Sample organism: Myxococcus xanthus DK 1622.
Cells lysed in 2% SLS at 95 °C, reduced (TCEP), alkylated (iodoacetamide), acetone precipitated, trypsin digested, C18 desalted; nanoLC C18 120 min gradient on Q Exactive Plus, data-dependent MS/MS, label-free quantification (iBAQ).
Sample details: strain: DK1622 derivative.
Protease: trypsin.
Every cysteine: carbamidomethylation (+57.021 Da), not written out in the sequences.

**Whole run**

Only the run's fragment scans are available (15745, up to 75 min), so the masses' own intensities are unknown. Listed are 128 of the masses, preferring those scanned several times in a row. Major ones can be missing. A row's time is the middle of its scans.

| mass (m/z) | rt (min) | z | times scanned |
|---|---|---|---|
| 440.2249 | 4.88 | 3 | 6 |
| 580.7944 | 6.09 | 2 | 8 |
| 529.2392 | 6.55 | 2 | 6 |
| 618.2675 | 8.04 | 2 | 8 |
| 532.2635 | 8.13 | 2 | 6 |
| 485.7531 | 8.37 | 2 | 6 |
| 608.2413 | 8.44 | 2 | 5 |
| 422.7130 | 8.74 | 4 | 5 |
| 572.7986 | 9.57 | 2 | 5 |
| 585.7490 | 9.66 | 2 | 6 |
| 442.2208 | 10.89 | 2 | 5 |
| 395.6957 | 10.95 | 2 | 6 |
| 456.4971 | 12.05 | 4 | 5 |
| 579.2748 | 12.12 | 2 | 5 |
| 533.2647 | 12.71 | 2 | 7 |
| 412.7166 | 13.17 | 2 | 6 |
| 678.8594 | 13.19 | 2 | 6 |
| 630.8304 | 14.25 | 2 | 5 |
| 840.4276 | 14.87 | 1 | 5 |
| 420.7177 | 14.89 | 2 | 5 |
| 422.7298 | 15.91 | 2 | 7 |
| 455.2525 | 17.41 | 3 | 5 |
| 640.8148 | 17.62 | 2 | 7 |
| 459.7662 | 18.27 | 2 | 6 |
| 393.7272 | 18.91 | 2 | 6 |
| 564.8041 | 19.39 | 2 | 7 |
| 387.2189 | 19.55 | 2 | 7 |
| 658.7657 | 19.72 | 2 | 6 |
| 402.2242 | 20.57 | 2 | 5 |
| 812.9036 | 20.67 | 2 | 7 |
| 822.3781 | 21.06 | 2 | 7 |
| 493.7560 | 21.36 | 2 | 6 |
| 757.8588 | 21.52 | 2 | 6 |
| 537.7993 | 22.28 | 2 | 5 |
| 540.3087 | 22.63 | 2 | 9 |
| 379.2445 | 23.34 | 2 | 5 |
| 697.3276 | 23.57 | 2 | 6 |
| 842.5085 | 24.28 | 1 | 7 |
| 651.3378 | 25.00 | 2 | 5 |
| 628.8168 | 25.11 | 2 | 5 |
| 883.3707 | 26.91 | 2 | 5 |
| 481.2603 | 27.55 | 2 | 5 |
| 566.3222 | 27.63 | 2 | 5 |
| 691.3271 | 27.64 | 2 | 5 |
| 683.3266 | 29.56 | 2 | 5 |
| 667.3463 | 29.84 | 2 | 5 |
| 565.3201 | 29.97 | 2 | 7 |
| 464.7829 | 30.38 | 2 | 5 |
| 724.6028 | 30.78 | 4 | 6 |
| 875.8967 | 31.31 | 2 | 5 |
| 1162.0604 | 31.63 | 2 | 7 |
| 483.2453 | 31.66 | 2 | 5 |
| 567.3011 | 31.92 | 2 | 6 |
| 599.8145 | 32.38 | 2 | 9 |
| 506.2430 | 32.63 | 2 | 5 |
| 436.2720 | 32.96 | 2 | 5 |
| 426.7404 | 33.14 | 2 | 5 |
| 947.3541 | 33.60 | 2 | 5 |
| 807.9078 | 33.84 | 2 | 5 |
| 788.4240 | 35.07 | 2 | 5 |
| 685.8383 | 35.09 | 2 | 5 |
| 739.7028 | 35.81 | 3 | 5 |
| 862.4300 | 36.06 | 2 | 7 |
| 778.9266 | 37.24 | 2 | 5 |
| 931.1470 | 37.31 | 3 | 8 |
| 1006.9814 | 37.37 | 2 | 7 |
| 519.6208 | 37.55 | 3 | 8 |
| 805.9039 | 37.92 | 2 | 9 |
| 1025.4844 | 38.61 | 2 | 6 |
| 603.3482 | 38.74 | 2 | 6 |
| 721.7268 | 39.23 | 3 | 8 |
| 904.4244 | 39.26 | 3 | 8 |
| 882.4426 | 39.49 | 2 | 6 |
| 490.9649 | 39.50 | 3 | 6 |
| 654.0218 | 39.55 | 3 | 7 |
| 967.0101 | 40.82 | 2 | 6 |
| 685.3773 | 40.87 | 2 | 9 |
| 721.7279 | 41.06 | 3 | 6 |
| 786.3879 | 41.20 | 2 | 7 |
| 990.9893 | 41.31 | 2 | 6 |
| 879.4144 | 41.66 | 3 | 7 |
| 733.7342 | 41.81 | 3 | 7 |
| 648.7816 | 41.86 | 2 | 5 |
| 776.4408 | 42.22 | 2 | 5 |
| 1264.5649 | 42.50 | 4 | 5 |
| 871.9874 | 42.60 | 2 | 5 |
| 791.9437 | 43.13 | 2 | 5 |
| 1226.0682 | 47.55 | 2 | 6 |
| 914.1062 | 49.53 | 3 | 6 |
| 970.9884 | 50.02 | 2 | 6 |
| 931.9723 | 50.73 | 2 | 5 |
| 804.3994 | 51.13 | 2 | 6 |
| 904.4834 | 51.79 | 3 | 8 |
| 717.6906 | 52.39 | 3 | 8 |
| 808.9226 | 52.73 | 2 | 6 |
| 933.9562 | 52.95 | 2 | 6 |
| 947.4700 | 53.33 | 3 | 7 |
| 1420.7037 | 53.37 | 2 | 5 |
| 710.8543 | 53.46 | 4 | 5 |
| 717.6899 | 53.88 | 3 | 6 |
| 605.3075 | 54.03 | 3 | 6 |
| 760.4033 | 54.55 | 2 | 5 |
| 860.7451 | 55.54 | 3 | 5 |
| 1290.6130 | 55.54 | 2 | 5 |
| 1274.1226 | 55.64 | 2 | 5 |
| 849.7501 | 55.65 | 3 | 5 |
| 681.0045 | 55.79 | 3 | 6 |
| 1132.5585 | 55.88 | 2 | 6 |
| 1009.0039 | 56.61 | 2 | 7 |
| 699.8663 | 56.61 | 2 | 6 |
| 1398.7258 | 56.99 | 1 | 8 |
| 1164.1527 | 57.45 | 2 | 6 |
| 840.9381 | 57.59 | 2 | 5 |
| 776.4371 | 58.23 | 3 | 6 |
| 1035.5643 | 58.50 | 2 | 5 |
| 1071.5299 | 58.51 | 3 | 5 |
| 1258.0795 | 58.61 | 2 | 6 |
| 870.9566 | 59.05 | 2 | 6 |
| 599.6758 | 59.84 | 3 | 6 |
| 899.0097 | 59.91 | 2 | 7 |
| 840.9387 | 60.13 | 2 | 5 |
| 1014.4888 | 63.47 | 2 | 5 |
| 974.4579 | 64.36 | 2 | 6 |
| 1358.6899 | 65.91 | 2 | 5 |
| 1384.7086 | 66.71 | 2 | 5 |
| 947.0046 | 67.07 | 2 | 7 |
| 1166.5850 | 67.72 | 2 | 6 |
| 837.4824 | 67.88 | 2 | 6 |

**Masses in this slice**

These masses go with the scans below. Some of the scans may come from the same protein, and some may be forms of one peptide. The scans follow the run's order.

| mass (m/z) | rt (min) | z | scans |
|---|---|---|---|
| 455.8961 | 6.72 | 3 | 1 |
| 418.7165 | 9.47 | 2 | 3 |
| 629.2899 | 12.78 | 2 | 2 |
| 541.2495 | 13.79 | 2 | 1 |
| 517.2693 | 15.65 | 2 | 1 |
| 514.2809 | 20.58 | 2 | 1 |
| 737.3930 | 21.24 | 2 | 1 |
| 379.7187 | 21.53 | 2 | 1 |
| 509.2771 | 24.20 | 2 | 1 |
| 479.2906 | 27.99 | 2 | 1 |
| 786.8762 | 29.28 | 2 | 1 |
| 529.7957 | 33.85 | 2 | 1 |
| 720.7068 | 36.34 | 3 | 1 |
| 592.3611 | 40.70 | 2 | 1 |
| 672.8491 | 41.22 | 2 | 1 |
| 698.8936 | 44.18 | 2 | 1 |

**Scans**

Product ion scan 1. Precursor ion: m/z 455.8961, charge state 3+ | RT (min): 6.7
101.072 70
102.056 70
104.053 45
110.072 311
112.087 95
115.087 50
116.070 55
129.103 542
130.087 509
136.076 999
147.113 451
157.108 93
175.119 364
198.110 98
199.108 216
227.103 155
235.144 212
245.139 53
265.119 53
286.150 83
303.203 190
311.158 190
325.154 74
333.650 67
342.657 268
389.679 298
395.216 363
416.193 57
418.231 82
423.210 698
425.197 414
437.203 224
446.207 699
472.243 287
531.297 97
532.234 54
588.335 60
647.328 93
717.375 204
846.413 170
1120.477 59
Marked peaks:
- y1 +K, 147.113
- y3 +GV, 303.203
- y4 +D, 418.231
- y6 +AV, 588.335
- y7 +E, 717.375
- y8 +E, 846.413
- y9 2+ +P, 472.243
- b2 +RE, 286.150
- b3 +H, 423.210
- b5 2+ +PE, 325.154
- b6 2+ +E, 389.679
- b7 2+ +A, 425.197
- y1-H2O, 129.103
- y1-NH3, 130.087
- b7-H2O 2+, 416.193
- a3, 395.216
- internal PE-CO, 199.108
- internal PE, 227.103
- immonium E, 102.056
- immonium H, 110.072
- immonium R-NH3, 112.087
Top hit: REHPEEAVDGVK
Confidence: almost certain, 99%
Also possible: none
Source protein: Proton/peptide symporter family protein (MXAN_2608, Q1D946)

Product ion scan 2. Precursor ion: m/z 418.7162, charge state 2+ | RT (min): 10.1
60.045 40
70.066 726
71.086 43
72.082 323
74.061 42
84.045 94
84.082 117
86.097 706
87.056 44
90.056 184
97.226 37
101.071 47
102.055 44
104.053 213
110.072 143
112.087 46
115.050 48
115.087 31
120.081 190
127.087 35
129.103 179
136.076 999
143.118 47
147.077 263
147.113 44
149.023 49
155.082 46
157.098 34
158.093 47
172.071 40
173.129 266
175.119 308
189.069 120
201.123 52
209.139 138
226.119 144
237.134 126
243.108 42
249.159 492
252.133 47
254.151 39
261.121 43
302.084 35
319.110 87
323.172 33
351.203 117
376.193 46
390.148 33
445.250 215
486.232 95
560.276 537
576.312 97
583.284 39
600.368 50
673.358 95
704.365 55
Marked peaks:
- y1 +R, 175.119
- y4 +GNV, 445.250
- y5 +D, 560.276
- y6 +I, 673.358
- y1-NH3, 158.093
- a2, 249.159
- internal GN, 172.071
- immonium V, 72.082
- immonium L/I, 86.097
- immonium N, 87.056
- immonium R-NH3, 112.087
- immonium Y, 136.076
Top hit: YIDGNVR
Confidence: highly likely, 95%
Also possible: none
Source protein: Dipeptidase (MXAN_6589, Q1CY13)

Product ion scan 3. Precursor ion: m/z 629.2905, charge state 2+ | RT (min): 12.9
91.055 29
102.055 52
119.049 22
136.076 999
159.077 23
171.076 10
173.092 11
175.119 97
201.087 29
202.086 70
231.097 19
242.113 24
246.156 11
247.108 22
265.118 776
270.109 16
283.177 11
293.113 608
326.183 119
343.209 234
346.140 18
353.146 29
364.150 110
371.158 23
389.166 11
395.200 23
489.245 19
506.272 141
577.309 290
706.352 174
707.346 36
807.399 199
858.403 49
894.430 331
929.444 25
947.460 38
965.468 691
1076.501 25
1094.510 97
Marked peaks:
- y1 +R, 175.119
- y2 +A, 246.156
- y3 +P, 343.209
- y4 +Y, 506.272
- y5 +A, 577.309
- y6 +E, 706.352
- y7 +T, 807.399
- y8 +S, 894.430
- y9 +A, 965.468
- y10 +E, 1094.510
- b2 +YE, 293.113
- b3 +A, 364.150
- y3-NH3, 326.183
- y4-NH3, 489.245
- y7-H2O 2+, 395.200
- y9-H2O, 947.460
- y10-H2O, 1076.501
- b3-H2O, 346.140
- a2, 265.118
- internal AS, 159.077
- internal EA-CO, 173.092
- internal EA, 201.087
- internal TE, 231.097
- internal EAST, 389.166
- immonium E, 102.055
- immonium Y, 136.076
Top hit: YEASTEAYPAR
Confidence: almost certain, 99%
Also possible: none
Source protein: Lipoprotein (MXAN_3992, Q1D5A1)

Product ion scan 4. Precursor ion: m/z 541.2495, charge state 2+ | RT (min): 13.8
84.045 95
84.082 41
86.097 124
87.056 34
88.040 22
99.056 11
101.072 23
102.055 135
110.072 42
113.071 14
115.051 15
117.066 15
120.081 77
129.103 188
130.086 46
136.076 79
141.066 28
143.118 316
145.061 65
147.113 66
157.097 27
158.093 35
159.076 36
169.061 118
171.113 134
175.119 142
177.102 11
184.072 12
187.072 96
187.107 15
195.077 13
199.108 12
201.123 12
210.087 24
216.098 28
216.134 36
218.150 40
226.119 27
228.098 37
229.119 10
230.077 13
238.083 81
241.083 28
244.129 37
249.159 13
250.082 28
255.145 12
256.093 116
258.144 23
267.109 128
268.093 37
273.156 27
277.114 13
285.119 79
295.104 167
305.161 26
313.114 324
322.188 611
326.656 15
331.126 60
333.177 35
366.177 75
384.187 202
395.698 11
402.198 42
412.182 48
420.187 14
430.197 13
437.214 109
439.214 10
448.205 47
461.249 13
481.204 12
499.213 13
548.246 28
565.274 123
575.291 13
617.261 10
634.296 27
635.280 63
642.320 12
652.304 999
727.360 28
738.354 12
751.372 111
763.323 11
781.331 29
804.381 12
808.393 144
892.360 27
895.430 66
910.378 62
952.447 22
Marked peaks:
- y1 +R, 175.119
- y2 +F, 322.188
- y3 +D, 437.214
- y4 +Q, 565.274
- y5 +S, 652.304
- y5 2+, 326.656
- y6 +V, 751.372
- y7 +G, 808.393
- y8 +S, 895.430
- y9 +G, 952.447
- b2 +EG, 187.072
- b4 +SG, 331.126
- b5 +V, 430.197
- y1-NH3, 158.093
- y2-NH3, 305.161
- y3-NH3, 420.187
- y4-NH3, 548.246
- y5-H2O, 634.296
- y5-NH3, 635.280
- y7-H2O 2+, 395.698
- y8-H2O 2+, 439.214
- b2-H2O, 169.061
- b3-H2O, 256.093
- b4-H2O, 313.114
- b5-H2O, 412.182
- b6-H2O, 499.213
- a1, 102.055
- a2, 159.076
- a5, 402.198
- internal GS-CO, 117.066
- internal GV-CO, 129.103
- internal GS, 145.061
- internal GV, 157.097
- internal VS, 187.107
- internal SQ, 216.098
- internal SGV-H2O, 226.119
- internal SGV, 244.129
- immonium E-H2O, 84.045
- immonium D, 88.040
- immonium Q, 101.072
- immonium F, 120.081
Top hit: EGSGVSQDFR
Confidence: almost certain, 99%
Also possible: none
Source protein: Lipoprotein (MXAN_3992, Q1D5A1)

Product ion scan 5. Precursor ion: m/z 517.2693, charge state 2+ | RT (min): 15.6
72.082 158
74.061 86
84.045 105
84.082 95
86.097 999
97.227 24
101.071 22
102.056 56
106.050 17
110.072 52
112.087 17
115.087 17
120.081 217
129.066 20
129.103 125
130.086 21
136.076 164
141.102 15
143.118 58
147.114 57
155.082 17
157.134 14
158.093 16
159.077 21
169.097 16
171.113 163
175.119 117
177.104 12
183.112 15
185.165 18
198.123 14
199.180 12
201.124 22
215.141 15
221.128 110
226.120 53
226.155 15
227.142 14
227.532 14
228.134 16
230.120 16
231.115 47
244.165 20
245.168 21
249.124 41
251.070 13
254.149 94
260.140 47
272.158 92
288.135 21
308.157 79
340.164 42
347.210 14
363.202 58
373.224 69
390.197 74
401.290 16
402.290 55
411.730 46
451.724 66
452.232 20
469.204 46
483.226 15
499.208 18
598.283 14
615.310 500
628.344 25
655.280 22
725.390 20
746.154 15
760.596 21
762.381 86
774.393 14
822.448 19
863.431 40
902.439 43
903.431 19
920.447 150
Marked peaks:
- y1 +K, 147.114
- y3 +NE, 390.197
- y5 +PQ, 615.310
- y5 2+, 308.157
- y6 +F, 762.381
- y7 +T, 863.431
- y8 +G, 920.447
- b2 +IG, 171.113
- b3 +T, 272.158
- y1-H2O, 129.103
- y1-NH3, 130.086
- y5-NH3, 598.283
- y8-H2O, 902.439
- y8-NH3, 903.431
- y8-H2O 2+, 451.724
- b3-H2O, 254.149
- a2, 143.118
- a3, 244.165
- internal GT, 159.077
- internal PQ-CO, 198.123
- internal TF-CO, 221.128
- internal PQ, 226.120
- internal TF-H2O, 231.115
- internal TF, 249.124
- internal PQN, 340.164
- internal PQNE, 469.204
- immonium T, 74.061
- immonium E-H2O, 84.045
- immonium K-NH3, 84.082
- immonium L/I, 86.097
- immonium Q, 101.071
- immonium E, 102.056
- immonium F, 120.081
Top hit: IGTFPQNEK
Confidence: almost certain, 99%
Also possible: none
Source protein: Dipeptidase (MXAN_6589, Q1CY13)

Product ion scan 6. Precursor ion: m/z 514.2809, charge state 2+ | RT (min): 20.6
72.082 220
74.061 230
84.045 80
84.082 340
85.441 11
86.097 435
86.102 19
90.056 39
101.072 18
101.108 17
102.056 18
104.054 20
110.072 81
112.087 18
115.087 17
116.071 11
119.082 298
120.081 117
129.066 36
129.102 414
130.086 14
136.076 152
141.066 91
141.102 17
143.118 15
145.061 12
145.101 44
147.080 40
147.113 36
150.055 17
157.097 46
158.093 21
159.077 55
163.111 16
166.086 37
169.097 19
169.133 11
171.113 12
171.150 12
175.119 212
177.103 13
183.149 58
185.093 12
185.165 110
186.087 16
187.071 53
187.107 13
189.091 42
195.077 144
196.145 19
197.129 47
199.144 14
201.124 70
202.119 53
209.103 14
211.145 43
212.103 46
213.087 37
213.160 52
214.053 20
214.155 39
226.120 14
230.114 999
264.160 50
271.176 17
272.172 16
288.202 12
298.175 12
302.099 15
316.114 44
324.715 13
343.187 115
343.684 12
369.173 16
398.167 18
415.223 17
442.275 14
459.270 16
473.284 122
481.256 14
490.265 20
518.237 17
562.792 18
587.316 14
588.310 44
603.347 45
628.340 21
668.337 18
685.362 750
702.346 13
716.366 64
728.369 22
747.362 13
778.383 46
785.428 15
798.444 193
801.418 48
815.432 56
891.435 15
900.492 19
Marked peaks:
- y1 +R, 175.119
- y2 +L, 288.202
- y4 +NA, 473.284
- y5 +D, 588.310
- y6 +P, 685.362
- y6 2+, 343.187
- y7 +I, 798.444
- b2 +TQ, 230.114
- y1-NH3, 158.093
- y2-NH3, 271.176
- y6-NH3, 668.337
- b2-H2O, 212.103
- b2-NH3, 213.087
- a1, 74.061
- a2, 202.119
- internal IP-CO, 183.149
- internal NA, 186.087
- internal IP, 211.145
- internal PDNA, 398.167
- immonium Q-NH3, 84.045
- immonium L/I, 86.097
- immonium Q, 101.072
- immonium R-NH3, 112.087
Top hit: TQIPDNALR
Confidence: almost certain, 99%
Also possible: none
Source protein: Proton/peptide symporter family protein (MXAN_2608, Q1D946)

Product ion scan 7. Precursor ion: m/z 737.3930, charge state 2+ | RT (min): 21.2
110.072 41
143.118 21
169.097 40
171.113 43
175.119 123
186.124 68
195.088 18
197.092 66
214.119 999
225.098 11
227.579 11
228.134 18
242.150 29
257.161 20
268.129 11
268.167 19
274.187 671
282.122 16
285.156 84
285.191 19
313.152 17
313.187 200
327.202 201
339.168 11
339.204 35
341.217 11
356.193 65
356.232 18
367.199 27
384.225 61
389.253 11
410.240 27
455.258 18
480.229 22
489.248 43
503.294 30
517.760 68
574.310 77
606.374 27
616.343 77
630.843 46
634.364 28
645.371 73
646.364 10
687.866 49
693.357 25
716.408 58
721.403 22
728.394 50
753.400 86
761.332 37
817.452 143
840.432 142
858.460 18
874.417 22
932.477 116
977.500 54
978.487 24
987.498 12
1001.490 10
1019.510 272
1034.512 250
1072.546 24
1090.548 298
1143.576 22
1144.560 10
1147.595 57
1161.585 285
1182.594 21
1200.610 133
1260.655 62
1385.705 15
Marked peaks:
- y1 +R, 175.119
- y2 +V, 274.187
- y6, 616.343
- y7 +H, 753.400
- y8 +S, 840.432
- y9 +H, 977.500
- y9 2+, 489.248
- y10 +G, 1034.512
- y10 2+, 517.760
- y11 +I, 1147.595
- y12 2+ +L, 630.843
- y13 2+ +N, 687.866
- b2 +VN, 214.119
- b3 +L, 327.202
- b6 +IGH, 634.364
- b7 +S, 721.403
- b8 +H, 858.460
- b12, 1200.610
- y2-NH3, 257.161
- b2-NH3, 197.092
- b12-H2O, 1182.594
- a2, 186.124
- a6, 606.374
- prec-H2O 2+, 728.394
- internal IG-CO, 143.118
- internal IG, 171.113
- internal GH, 195.088
- internal HS, 225.098
- internal NL, 228.134
- internal GHS, 282.122
- internal NLI, 341.217
- immonium H, 110.072
Top hit: VNLIGHSHGGLDVR
Confidence: highly likely, 90%
Also possible: none
Source protein: Lactonizing lipase (MXAN_5522, Q1D108)

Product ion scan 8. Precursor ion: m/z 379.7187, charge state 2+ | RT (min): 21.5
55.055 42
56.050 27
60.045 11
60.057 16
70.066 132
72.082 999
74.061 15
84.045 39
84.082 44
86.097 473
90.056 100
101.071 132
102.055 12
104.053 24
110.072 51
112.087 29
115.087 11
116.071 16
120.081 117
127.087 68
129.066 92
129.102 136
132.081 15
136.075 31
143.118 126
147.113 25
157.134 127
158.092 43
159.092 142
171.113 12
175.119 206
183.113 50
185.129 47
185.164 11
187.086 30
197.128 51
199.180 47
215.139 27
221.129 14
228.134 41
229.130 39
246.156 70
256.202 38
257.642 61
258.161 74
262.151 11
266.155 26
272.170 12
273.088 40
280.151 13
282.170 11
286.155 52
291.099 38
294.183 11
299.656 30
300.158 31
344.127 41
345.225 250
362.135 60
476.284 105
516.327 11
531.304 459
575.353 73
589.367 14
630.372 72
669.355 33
Marked peaks:
- y1 +R, 175.119
- y2 +A, 246.156
- y3 +V, 345.225
- y4 +W, 531.304
- y4 2+, 266.155
- y5 +V, 630.372
- b2 +GA, 129.066
- b3 +V, 228.134
- y1-NH3, 158.092
- y2-NH3, 229.130
- y4-NH3 2+, 257.642
- a2, 101.071
- internal AV-CO, 143.118
- internal AV, 171.113
- internal VW-CO, 258.161
- internal VW, 286.155
- immonium V, 72.082
- immonium R-NH3, 112.087
- immonium W, 159.092
Top hit: GAVWVAR
Confidence: almost certain, 99%
Also possible: none
Source protein: Dipeptidase (MXAN_6589, Q1CY13)

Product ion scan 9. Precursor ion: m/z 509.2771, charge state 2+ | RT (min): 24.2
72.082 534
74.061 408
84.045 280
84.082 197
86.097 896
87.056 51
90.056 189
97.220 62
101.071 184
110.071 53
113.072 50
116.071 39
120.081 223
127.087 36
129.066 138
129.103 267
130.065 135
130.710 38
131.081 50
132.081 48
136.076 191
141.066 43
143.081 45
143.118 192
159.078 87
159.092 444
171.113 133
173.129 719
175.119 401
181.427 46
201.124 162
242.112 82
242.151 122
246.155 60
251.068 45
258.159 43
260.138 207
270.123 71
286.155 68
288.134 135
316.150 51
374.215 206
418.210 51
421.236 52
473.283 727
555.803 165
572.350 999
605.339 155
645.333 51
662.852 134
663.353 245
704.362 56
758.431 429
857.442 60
Marked peaks:
- y1 +R, 175.119
- y2 +A, 246.155
- y3 +Q, 374.215
- y4 +V, 473.283
- y5 +V, 572.350
- y6 +W, 758.431
- b2 +AS, 159.078
- y7-H2O 2+, 421.236
- b2-H2O, 141.066
- b3-H2O, 242.112
- a2, 131.081
- immonium V, 72.082
- immonium T, 74.061
- immonium Q-NH3, 84.045
- immonium Q, 101.071
- immonium W, 159.092
Top hit: ASTWVVQAR
Confidence: almost certain, 99%
Also possible: none
Source protein: Proton/peptide symporter family protein (MXAN_2608, Q1D946)

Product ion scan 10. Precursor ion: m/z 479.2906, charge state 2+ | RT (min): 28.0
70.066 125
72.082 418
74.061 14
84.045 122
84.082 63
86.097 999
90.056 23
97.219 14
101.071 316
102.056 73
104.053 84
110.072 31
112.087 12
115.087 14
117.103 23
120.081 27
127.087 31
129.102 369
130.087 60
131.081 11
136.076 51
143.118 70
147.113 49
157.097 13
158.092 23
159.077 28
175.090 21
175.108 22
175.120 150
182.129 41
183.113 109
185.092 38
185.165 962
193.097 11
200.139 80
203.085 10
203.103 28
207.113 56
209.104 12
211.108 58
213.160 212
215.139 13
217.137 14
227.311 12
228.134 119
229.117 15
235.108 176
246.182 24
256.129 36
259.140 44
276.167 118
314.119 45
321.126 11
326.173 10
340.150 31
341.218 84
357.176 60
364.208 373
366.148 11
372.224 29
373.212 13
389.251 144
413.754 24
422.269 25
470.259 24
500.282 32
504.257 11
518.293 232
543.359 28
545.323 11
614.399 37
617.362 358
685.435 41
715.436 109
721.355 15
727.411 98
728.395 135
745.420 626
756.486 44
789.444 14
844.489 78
Marked peaks:
- y1 +R, 175.120
- y2 +T, 276.167
- y3 +L, 389.251
- y4 +E, 518.293
- y5 +V, 617.362
- y6 +Q, 745.420
- y6 2+, 373.212
- y7 +V, 844.489
- b2 +LV, 213.160
- b3 +Q, 341.218
- y1-NH3, 158.092
- y2-NH3, 259.140
- y3-NH3, 372.224
- y4-H2O, 500.282
- y6-H2O, 727.411
- y6-NH3, 728.395
- y6-H2O 2+, 364.208
- a2, 185.165
- internal VQ-CO, 200.139
- internal VE-H2O, 211.108
- internal LT, 215.139
- internal VQ, 228.134
- internal VE, 229.117
- internal QVE, 357.176
- internal QVEL, 470.259
- immonium V, 72.082
- immonium T, 74.061
- immonium E-H2O, 84.045
- immonium L/I, 86.097
- immonium Q, 101.071
- immonium E, 102.056
- immonium R-NH3, 112.087
Top hit: LVQVELTR
Confidence: almost certain, 99%
Also possible: none
Source protein: Lipoprotein (MXAN_3992, Q1D5A1)

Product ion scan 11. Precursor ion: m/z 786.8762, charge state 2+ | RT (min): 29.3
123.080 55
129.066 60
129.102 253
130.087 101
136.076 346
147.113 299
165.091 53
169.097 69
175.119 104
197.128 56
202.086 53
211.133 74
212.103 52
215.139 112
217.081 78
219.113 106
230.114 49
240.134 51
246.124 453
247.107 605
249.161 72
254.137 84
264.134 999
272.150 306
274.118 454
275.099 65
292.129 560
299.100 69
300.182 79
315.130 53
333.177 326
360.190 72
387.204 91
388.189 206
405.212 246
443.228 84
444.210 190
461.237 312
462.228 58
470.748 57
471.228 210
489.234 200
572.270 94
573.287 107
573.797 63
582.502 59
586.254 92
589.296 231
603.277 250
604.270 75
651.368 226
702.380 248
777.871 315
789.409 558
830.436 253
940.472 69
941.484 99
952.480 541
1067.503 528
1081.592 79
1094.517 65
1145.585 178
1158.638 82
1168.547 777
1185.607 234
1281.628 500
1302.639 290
Marked peaks:
- y1 +K, 147.113
- y3 +GE, 333.177
- y4 +Q, 461.237
- y5 +Q, 589.296
- y6 +L, 702.380
- y7 +S, 789.409
- y8 +Y, 952.480
- y9 +D, 1067.503
- y10 +T, 1168.547
- y11 +L, 1281.628
- b2 +QY, 292.129
- b3 +L, 405.212
- y1-H2O, 129.102
- y1-NH3, 130.087
- y4-H2O, 443.228
- y4-NH3, 444.210
- y5-NH3, 572.270
- b2-H2O, 274.118
- b2-NH3, 275.099
- b3-H2O, 387.204
- b3-NH3, 388.189
- b4-NH3, 489.234
- b5-H2O, 603.277
- b5-NH3, 604.270
- b9-H2O, 1094.517
- a2, 264.134
- prec-H2O 2+, 777.871
- internal LT-H2O, 197.128
- internal LT, 215.139
- internal TD, 217.081
- internal QGE, 315.130
- immonium Y, 136.076
Top hit: QYLTDYSLQQGEK
Confidence: highly likely, 90%
Also possible: none
Source protein: Dipeptidase (MXAN_6589, Q1CY13)

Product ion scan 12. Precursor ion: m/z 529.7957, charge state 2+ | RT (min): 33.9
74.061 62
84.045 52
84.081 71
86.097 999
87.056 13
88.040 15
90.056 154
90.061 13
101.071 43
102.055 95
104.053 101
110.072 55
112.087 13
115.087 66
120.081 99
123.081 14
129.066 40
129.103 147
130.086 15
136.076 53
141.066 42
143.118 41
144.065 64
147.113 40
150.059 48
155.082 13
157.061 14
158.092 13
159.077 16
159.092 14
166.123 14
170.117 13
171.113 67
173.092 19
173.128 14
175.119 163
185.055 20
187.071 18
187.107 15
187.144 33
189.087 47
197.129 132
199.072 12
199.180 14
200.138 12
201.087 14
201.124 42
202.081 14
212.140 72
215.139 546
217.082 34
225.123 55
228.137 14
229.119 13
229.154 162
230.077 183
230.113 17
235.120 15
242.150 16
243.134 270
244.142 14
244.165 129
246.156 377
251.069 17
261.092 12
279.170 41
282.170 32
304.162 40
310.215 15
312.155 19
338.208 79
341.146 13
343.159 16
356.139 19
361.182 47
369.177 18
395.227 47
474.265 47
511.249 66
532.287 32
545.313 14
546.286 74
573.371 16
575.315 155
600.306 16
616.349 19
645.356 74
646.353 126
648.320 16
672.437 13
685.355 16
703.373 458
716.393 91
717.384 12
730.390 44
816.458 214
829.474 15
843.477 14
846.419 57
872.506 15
Marked peaks:
- y1 +R, 175.119
- y2 +A, 246.156
- y3 +D, 361.182
- y4 +L, 474.265
- y5 +T, 575.315
- y6 +A, 646.353
- y7 +G, 703.373
- y8 +L, 816.458
- b2 +EL, 243.134
- y1-NH3, 158.092
- b2-H2O, 225.123
- b3-H2O, 338.208
- b4-H2O, 395.227
- a1, 102.055
- a2, 215.139
- internal GA-CO, 101.071
- internal GA, 129.066
- internal LG-CO, 143.118
- internal AT-H2O, 155.082
- internal DA-CO, 159.077
- internal LG, 171.113
- internal AT, 173.092
- internal DA, 187.071
- internal LD-CO, 201.124
- internal LD, 229.119
- internal GAT, 230.113
- internal LGA, 242.150
- immonium T, 74.061
- immonium E-H2O, 84.045
- immonium L/I, 86.097
- immonium D, 88.040
- immonium R-NH3, 112.087
Top hit: ELLGATLDAR
Confidence: almost certain, 99%
Also possible: none
Source protein: Uncharacterized protein (MXAN_0804, Q1DE56)

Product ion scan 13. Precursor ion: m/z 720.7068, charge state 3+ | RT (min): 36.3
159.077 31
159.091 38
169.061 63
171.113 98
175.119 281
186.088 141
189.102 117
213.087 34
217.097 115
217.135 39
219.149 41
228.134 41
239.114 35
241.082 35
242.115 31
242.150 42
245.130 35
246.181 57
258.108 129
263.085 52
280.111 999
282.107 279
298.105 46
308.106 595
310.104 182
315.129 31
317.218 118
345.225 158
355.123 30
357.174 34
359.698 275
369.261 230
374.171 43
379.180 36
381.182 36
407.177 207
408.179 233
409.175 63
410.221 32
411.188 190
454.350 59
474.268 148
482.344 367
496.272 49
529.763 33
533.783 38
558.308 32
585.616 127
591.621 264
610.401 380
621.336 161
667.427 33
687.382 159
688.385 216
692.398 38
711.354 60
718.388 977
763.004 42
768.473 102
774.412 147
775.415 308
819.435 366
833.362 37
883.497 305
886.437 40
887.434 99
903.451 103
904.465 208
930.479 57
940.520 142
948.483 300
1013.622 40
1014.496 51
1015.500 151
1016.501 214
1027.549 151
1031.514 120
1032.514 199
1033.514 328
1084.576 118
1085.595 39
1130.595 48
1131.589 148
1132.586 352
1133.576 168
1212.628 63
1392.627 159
Marked peaks:
- y1 +R, 175.119
- y3 +AV, 345.225
- y4 +E, 474.268
- y5 +F, 621.336
- y6 +P, 718.388
- y6 2+, 359.698
- y7 +T, 819.435
- y7 2+, 410.221
- y8 +E, 948.483
- y13, 1392.627
- b3 +RLV, 369.261
- b4 +I, 482.344
- b5 +Q, 610.401
- b6 +G, 667.427
- b7 +T, 768.473
- b8 +D, 883.497
- b9 +G, 940.520
- b10 +S, 1027.549
- b11 +G, 1084.576
- b12 +Q, 1212.628
- y8-H2O, 930.479
- y9-H2O 2+, 529.763
- y17-H2O 2+, 887.434
- b11-H2O 2+, 533.783
- a4, 454.350
- internal GQE, 315.129
- internal PFE, 374.171
Top hit: RLVIQGTDGSGQETPFEAVR
Confidence: almost certain, 99%
Also possible: none
Source protein: Lipoprotein (MXAN_3992, Q1D5A1)

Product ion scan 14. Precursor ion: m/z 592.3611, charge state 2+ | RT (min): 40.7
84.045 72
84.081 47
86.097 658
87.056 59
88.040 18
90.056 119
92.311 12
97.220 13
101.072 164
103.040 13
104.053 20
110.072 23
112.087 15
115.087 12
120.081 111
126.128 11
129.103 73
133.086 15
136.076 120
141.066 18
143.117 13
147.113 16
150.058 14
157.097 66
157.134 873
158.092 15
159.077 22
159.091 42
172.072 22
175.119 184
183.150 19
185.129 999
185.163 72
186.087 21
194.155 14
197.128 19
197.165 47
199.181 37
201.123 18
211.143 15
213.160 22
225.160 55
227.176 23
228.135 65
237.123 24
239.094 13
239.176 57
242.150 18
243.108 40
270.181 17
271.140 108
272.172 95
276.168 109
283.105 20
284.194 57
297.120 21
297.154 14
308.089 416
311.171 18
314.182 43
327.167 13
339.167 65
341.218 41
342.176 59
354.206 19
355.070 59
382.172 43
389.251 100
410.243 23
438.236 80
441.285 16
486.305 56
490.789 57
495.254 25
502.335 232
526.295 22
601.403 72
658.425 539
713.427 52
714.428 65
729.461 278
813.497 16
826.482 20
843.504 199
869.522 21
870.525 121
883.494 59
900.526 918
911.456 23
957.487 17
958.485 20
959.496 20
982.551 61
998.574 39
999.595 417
Marked peaks:
- y1 +R, 175.119
- y2 +T, 276.168
- y3 +L, 389.251
- y4 +L, 502.335
- y5 +V, 601.403
- y6 +G, 658.425
- y7 +A, 729.461
- y8 +N, 843.504
- y9 +G, 900.526
- y10 +V, 999.595
- b2 +AL, 185.129
- b3 +V, 284.194
- b4 +G, 341.218
- b6 +NA, 526.295
- y1-NH3, 158.092
- y8-NH3, 826.482
- y9-NH3, 883.494
- b5-NH3, 438.236
- a2, 157.134
- internal VG-CO, 129.103
- internal VG, 157.097
- internal GN, 172.072
- internal LV-CO, 185.163
- internal NA, 186.087
- internal LL-CO, 199.181
- internal LV, 213.160
- internal LL, 227.176
- internal AGV, 228.135
- internal GNA, 243.108
- internal LVG, 270.181
- internal VGN, 271.140
- internal VGNA, 342.176
- immonium L/I, 86.097
- immonium N, 87.056
- immonium R-NH3, 112.087
Top hit: ALVGNAGVLLTR
Confidence: almost certain, 99%
Also possible: none
Source protein: Diaminopimelate decarboxylase (lysA, Q1CZV7)

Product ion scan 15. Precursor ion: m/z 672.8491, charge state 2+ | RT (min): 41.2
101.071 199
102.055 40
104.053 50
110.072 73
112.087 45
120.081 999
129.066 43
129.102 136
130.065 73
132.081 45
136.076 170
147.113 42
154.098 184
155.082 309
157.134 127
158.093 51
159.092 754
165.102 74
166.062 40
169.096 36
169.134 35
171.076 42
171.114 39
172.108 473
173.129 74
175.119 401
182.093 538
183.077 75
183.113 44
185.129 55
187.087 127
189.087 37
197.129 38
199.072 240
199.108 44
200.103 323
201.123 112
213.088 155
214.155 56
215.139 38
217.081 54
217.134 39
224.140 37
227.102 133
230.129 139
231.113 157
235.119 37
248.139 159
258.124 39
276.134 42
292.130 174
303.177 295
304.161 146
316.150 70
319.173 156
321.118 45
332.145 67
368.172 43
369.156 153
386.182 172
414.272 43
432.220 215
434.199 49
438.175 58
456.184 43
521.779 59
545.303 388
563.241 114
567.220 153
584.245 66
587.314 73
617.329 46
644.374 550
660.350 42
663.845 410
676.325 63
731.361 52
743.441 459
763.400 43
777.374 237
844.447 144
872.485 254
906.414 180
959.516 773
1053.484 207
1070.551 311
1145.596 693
Marked peaks:
- y1 +R, 175.119
- y3 +GA, 303.177
- y4 +E, 432.220
- y5 +L, 545.303
- y6 +V, 644.374
- y7 +V, 743.441
- y8 +E, 872.485
- y9 +S, 959.516
- y10 +W, 1145.596
- b2 +QA, 200.103
- b3 +W, 386.182
- y1-NH3, 158.093
- b2-H2O, 182.093
- b2-NH3, 183.077
- b3-H2O, 368.172
- b3-NH3, 369.156
- b4-NH3, 456.184
- b5-H2O, 584.245
- a1, 101.071
- a2, 172.108
- prec-H2O 2+, 663.845
- internal GA, 129.066
- internal SE-CO, 189.087
- internal SE-H2O, 199.072
- internal SE, 217.081
- internal AW-CO, 230.129
- internal AW, 258.124
- internal SEV, 316.150
- immonium E, 102.055
- immonium R-NH3, 112.087
- immonium W, 159.092
Top hit: QAWSEVVLEGAR
Confidence: almost certain, 99%
Also possible: none
Source protein: Uncharacterized protein (MXAN_0804, Q1DE56)

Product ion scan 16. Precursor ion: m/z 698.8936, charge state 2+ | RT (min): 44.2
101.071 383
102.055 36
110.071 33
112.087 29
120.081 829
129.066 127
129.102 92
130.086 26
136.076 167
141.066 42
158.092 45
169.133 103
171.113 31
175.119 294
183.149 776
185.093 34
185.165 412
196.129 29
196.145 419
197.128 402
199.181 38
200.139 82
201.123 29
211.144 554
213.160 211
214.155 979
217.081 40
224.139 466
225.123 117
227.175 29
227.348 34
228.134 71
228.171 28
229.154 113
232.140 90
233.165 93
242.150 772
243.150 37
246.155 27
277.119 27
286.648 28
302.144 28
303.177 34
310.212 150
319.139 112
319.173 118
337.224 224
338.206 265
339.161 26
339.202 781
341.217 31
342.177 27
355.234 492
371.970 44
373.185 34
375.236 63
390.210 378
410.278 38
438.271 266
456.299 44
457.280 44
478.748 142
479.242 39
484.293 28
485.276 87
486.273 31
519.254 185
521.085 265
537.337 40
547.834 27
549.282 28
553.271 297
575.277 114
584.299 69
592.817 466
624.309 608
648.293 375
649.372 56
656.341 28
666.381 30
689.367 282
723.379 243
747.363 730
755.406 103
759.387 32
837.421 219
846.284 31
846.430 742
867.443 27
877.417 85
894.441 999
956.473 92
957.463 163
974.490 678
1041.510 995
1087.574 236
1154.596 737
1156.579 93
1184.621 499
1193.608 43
Marked peaks:
- y1 +R, 175.119
- y2 +Q, 303.177
- y3 +S, 390.210
- y4 +E, 519.254
- y5 +E, 648.293
- y6 +V, 747.363
- y7 +V, 846.430
- y8 +Q, 974.490
- y9 +L, 1087.574
- y10 +P, 1184.621
- y10 2+, 592.817
- b2 +VL, 213.160
- b3 +P, 310.212
- y1-NH3, 158.092
- y3-NH3, 373.185
- y8-H2O, 956.473
- y8-NH3, 957.463
- y8-H2O 2+, 478.748
- y10-NH3 2+, 584.299
- a2, 185.165
- internal PLQ, 339.202
- internal LQV, 341.217
- internal PLQV, 438.271
- internal PLQVV, 537.337
- internal PLQVVE, 666.381
- immonium Q, 101.071
- immonium E, 102.055
- immonium R-NH3, 112.087
Top hit: VLPLQVVEESQR
Confidence: almost certain, 99%
Also possible: none
Source protein: Uncharacterized protein (MXAN_0804, Q1DE56)
Likely interfering peptide: QLLFGNVAYASGR, charge 2, m/z 698.37; its peaks: y2 232.140, b2 242.150, y3 319.173, b3 355.234, y5 553.271, y6 624.309, y7 723.379, y8 837.421, y9 894.441, y10 1041.510, y11 1154.596

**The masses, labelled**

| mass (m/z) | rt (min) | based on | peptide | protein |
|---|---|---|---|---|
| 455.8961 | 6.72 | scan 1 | REHPEEAVDGVK | Proton/peptide symporter family protein (Q1D946) |
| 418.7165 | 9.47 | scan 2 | YIDGNVR | Dipeptidase (Q1CY13) |
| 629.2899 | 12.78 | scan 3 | YEASTEAYPAR | Lipoprotein (Q1D5A1) |
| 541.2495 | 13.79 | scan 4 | EGSGVSQDFR | Lipoprotein (Q1D5A1) |
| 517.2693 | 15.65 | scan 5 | IGTFPQNEK | Dipeptidase (Q1CY13) |
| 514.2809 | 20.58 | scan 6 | TQIPDNALR | Proton/peptide symporter family protein (Q1D946) |
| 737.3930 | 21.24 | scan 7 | VNLIGHSHGGLDVR | Lactonizing lipase (Q1D108) |
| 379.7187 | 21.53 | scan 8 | GAVWVAR | Dipeptidase (Q1CY13) |
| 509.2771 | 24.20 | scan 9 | ASTWVVQAR | Proton/peptide symporter family protein (Q1D946) |
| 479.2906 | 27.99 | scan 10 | LVQVELTR | Lipoprotein (Q1D5A1) |
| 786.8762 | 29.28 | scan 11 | QYLTDYSLQQGEK | Dipeptidase (Q1CY13) |
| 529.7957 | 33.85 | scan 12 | ELLGATLDAR | Uncharacterized protein (Q1DE56) |
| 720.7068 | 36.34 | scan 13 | RLVIQGTDGSGQETPFEAVR | Lipoprotein (Q1D5A1) |
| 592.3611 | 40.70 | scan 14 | ALVGNAGVLLTR | lysA |
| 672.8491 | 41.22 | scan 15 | QAWSEVVLEGAR | Uncharacterized protein (Q1DE56) |
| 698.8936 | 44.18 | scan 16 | VLPLQVVEESQR | Uncharacterized protein (Q1DE56) |

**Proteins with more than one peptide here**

- Scans 1, 6 and 9: 3 peptides of Proton/peptide symporter family protein (MXAN_2608, Q1D946). These scans cover residues 48-56, 242-253 and 277-285 of its 484 residues.
- Scans 2, 5, 8 and 11: 4 peptides of Dipeptidase (MXAN_6589, Q1CY13). These scans cover residues 183-189, 205-213, 473-485 and 501-507 of its 567 residues.
- Scans 3, 4, 10 and 13: 4 peptides of Lipoprotein (MXAN_3992, Q1D5A1). These scans cover residues 101-110, 169-188, 368-375 and 392-402 of its 426 residues.
- Scans 12, 15 and 16: 3 peptides of Uncharacterized protein (MXAN_0804, Q1DE56). These scans cover residues 107-118, 148-157 and 312-323 of its 630 residues.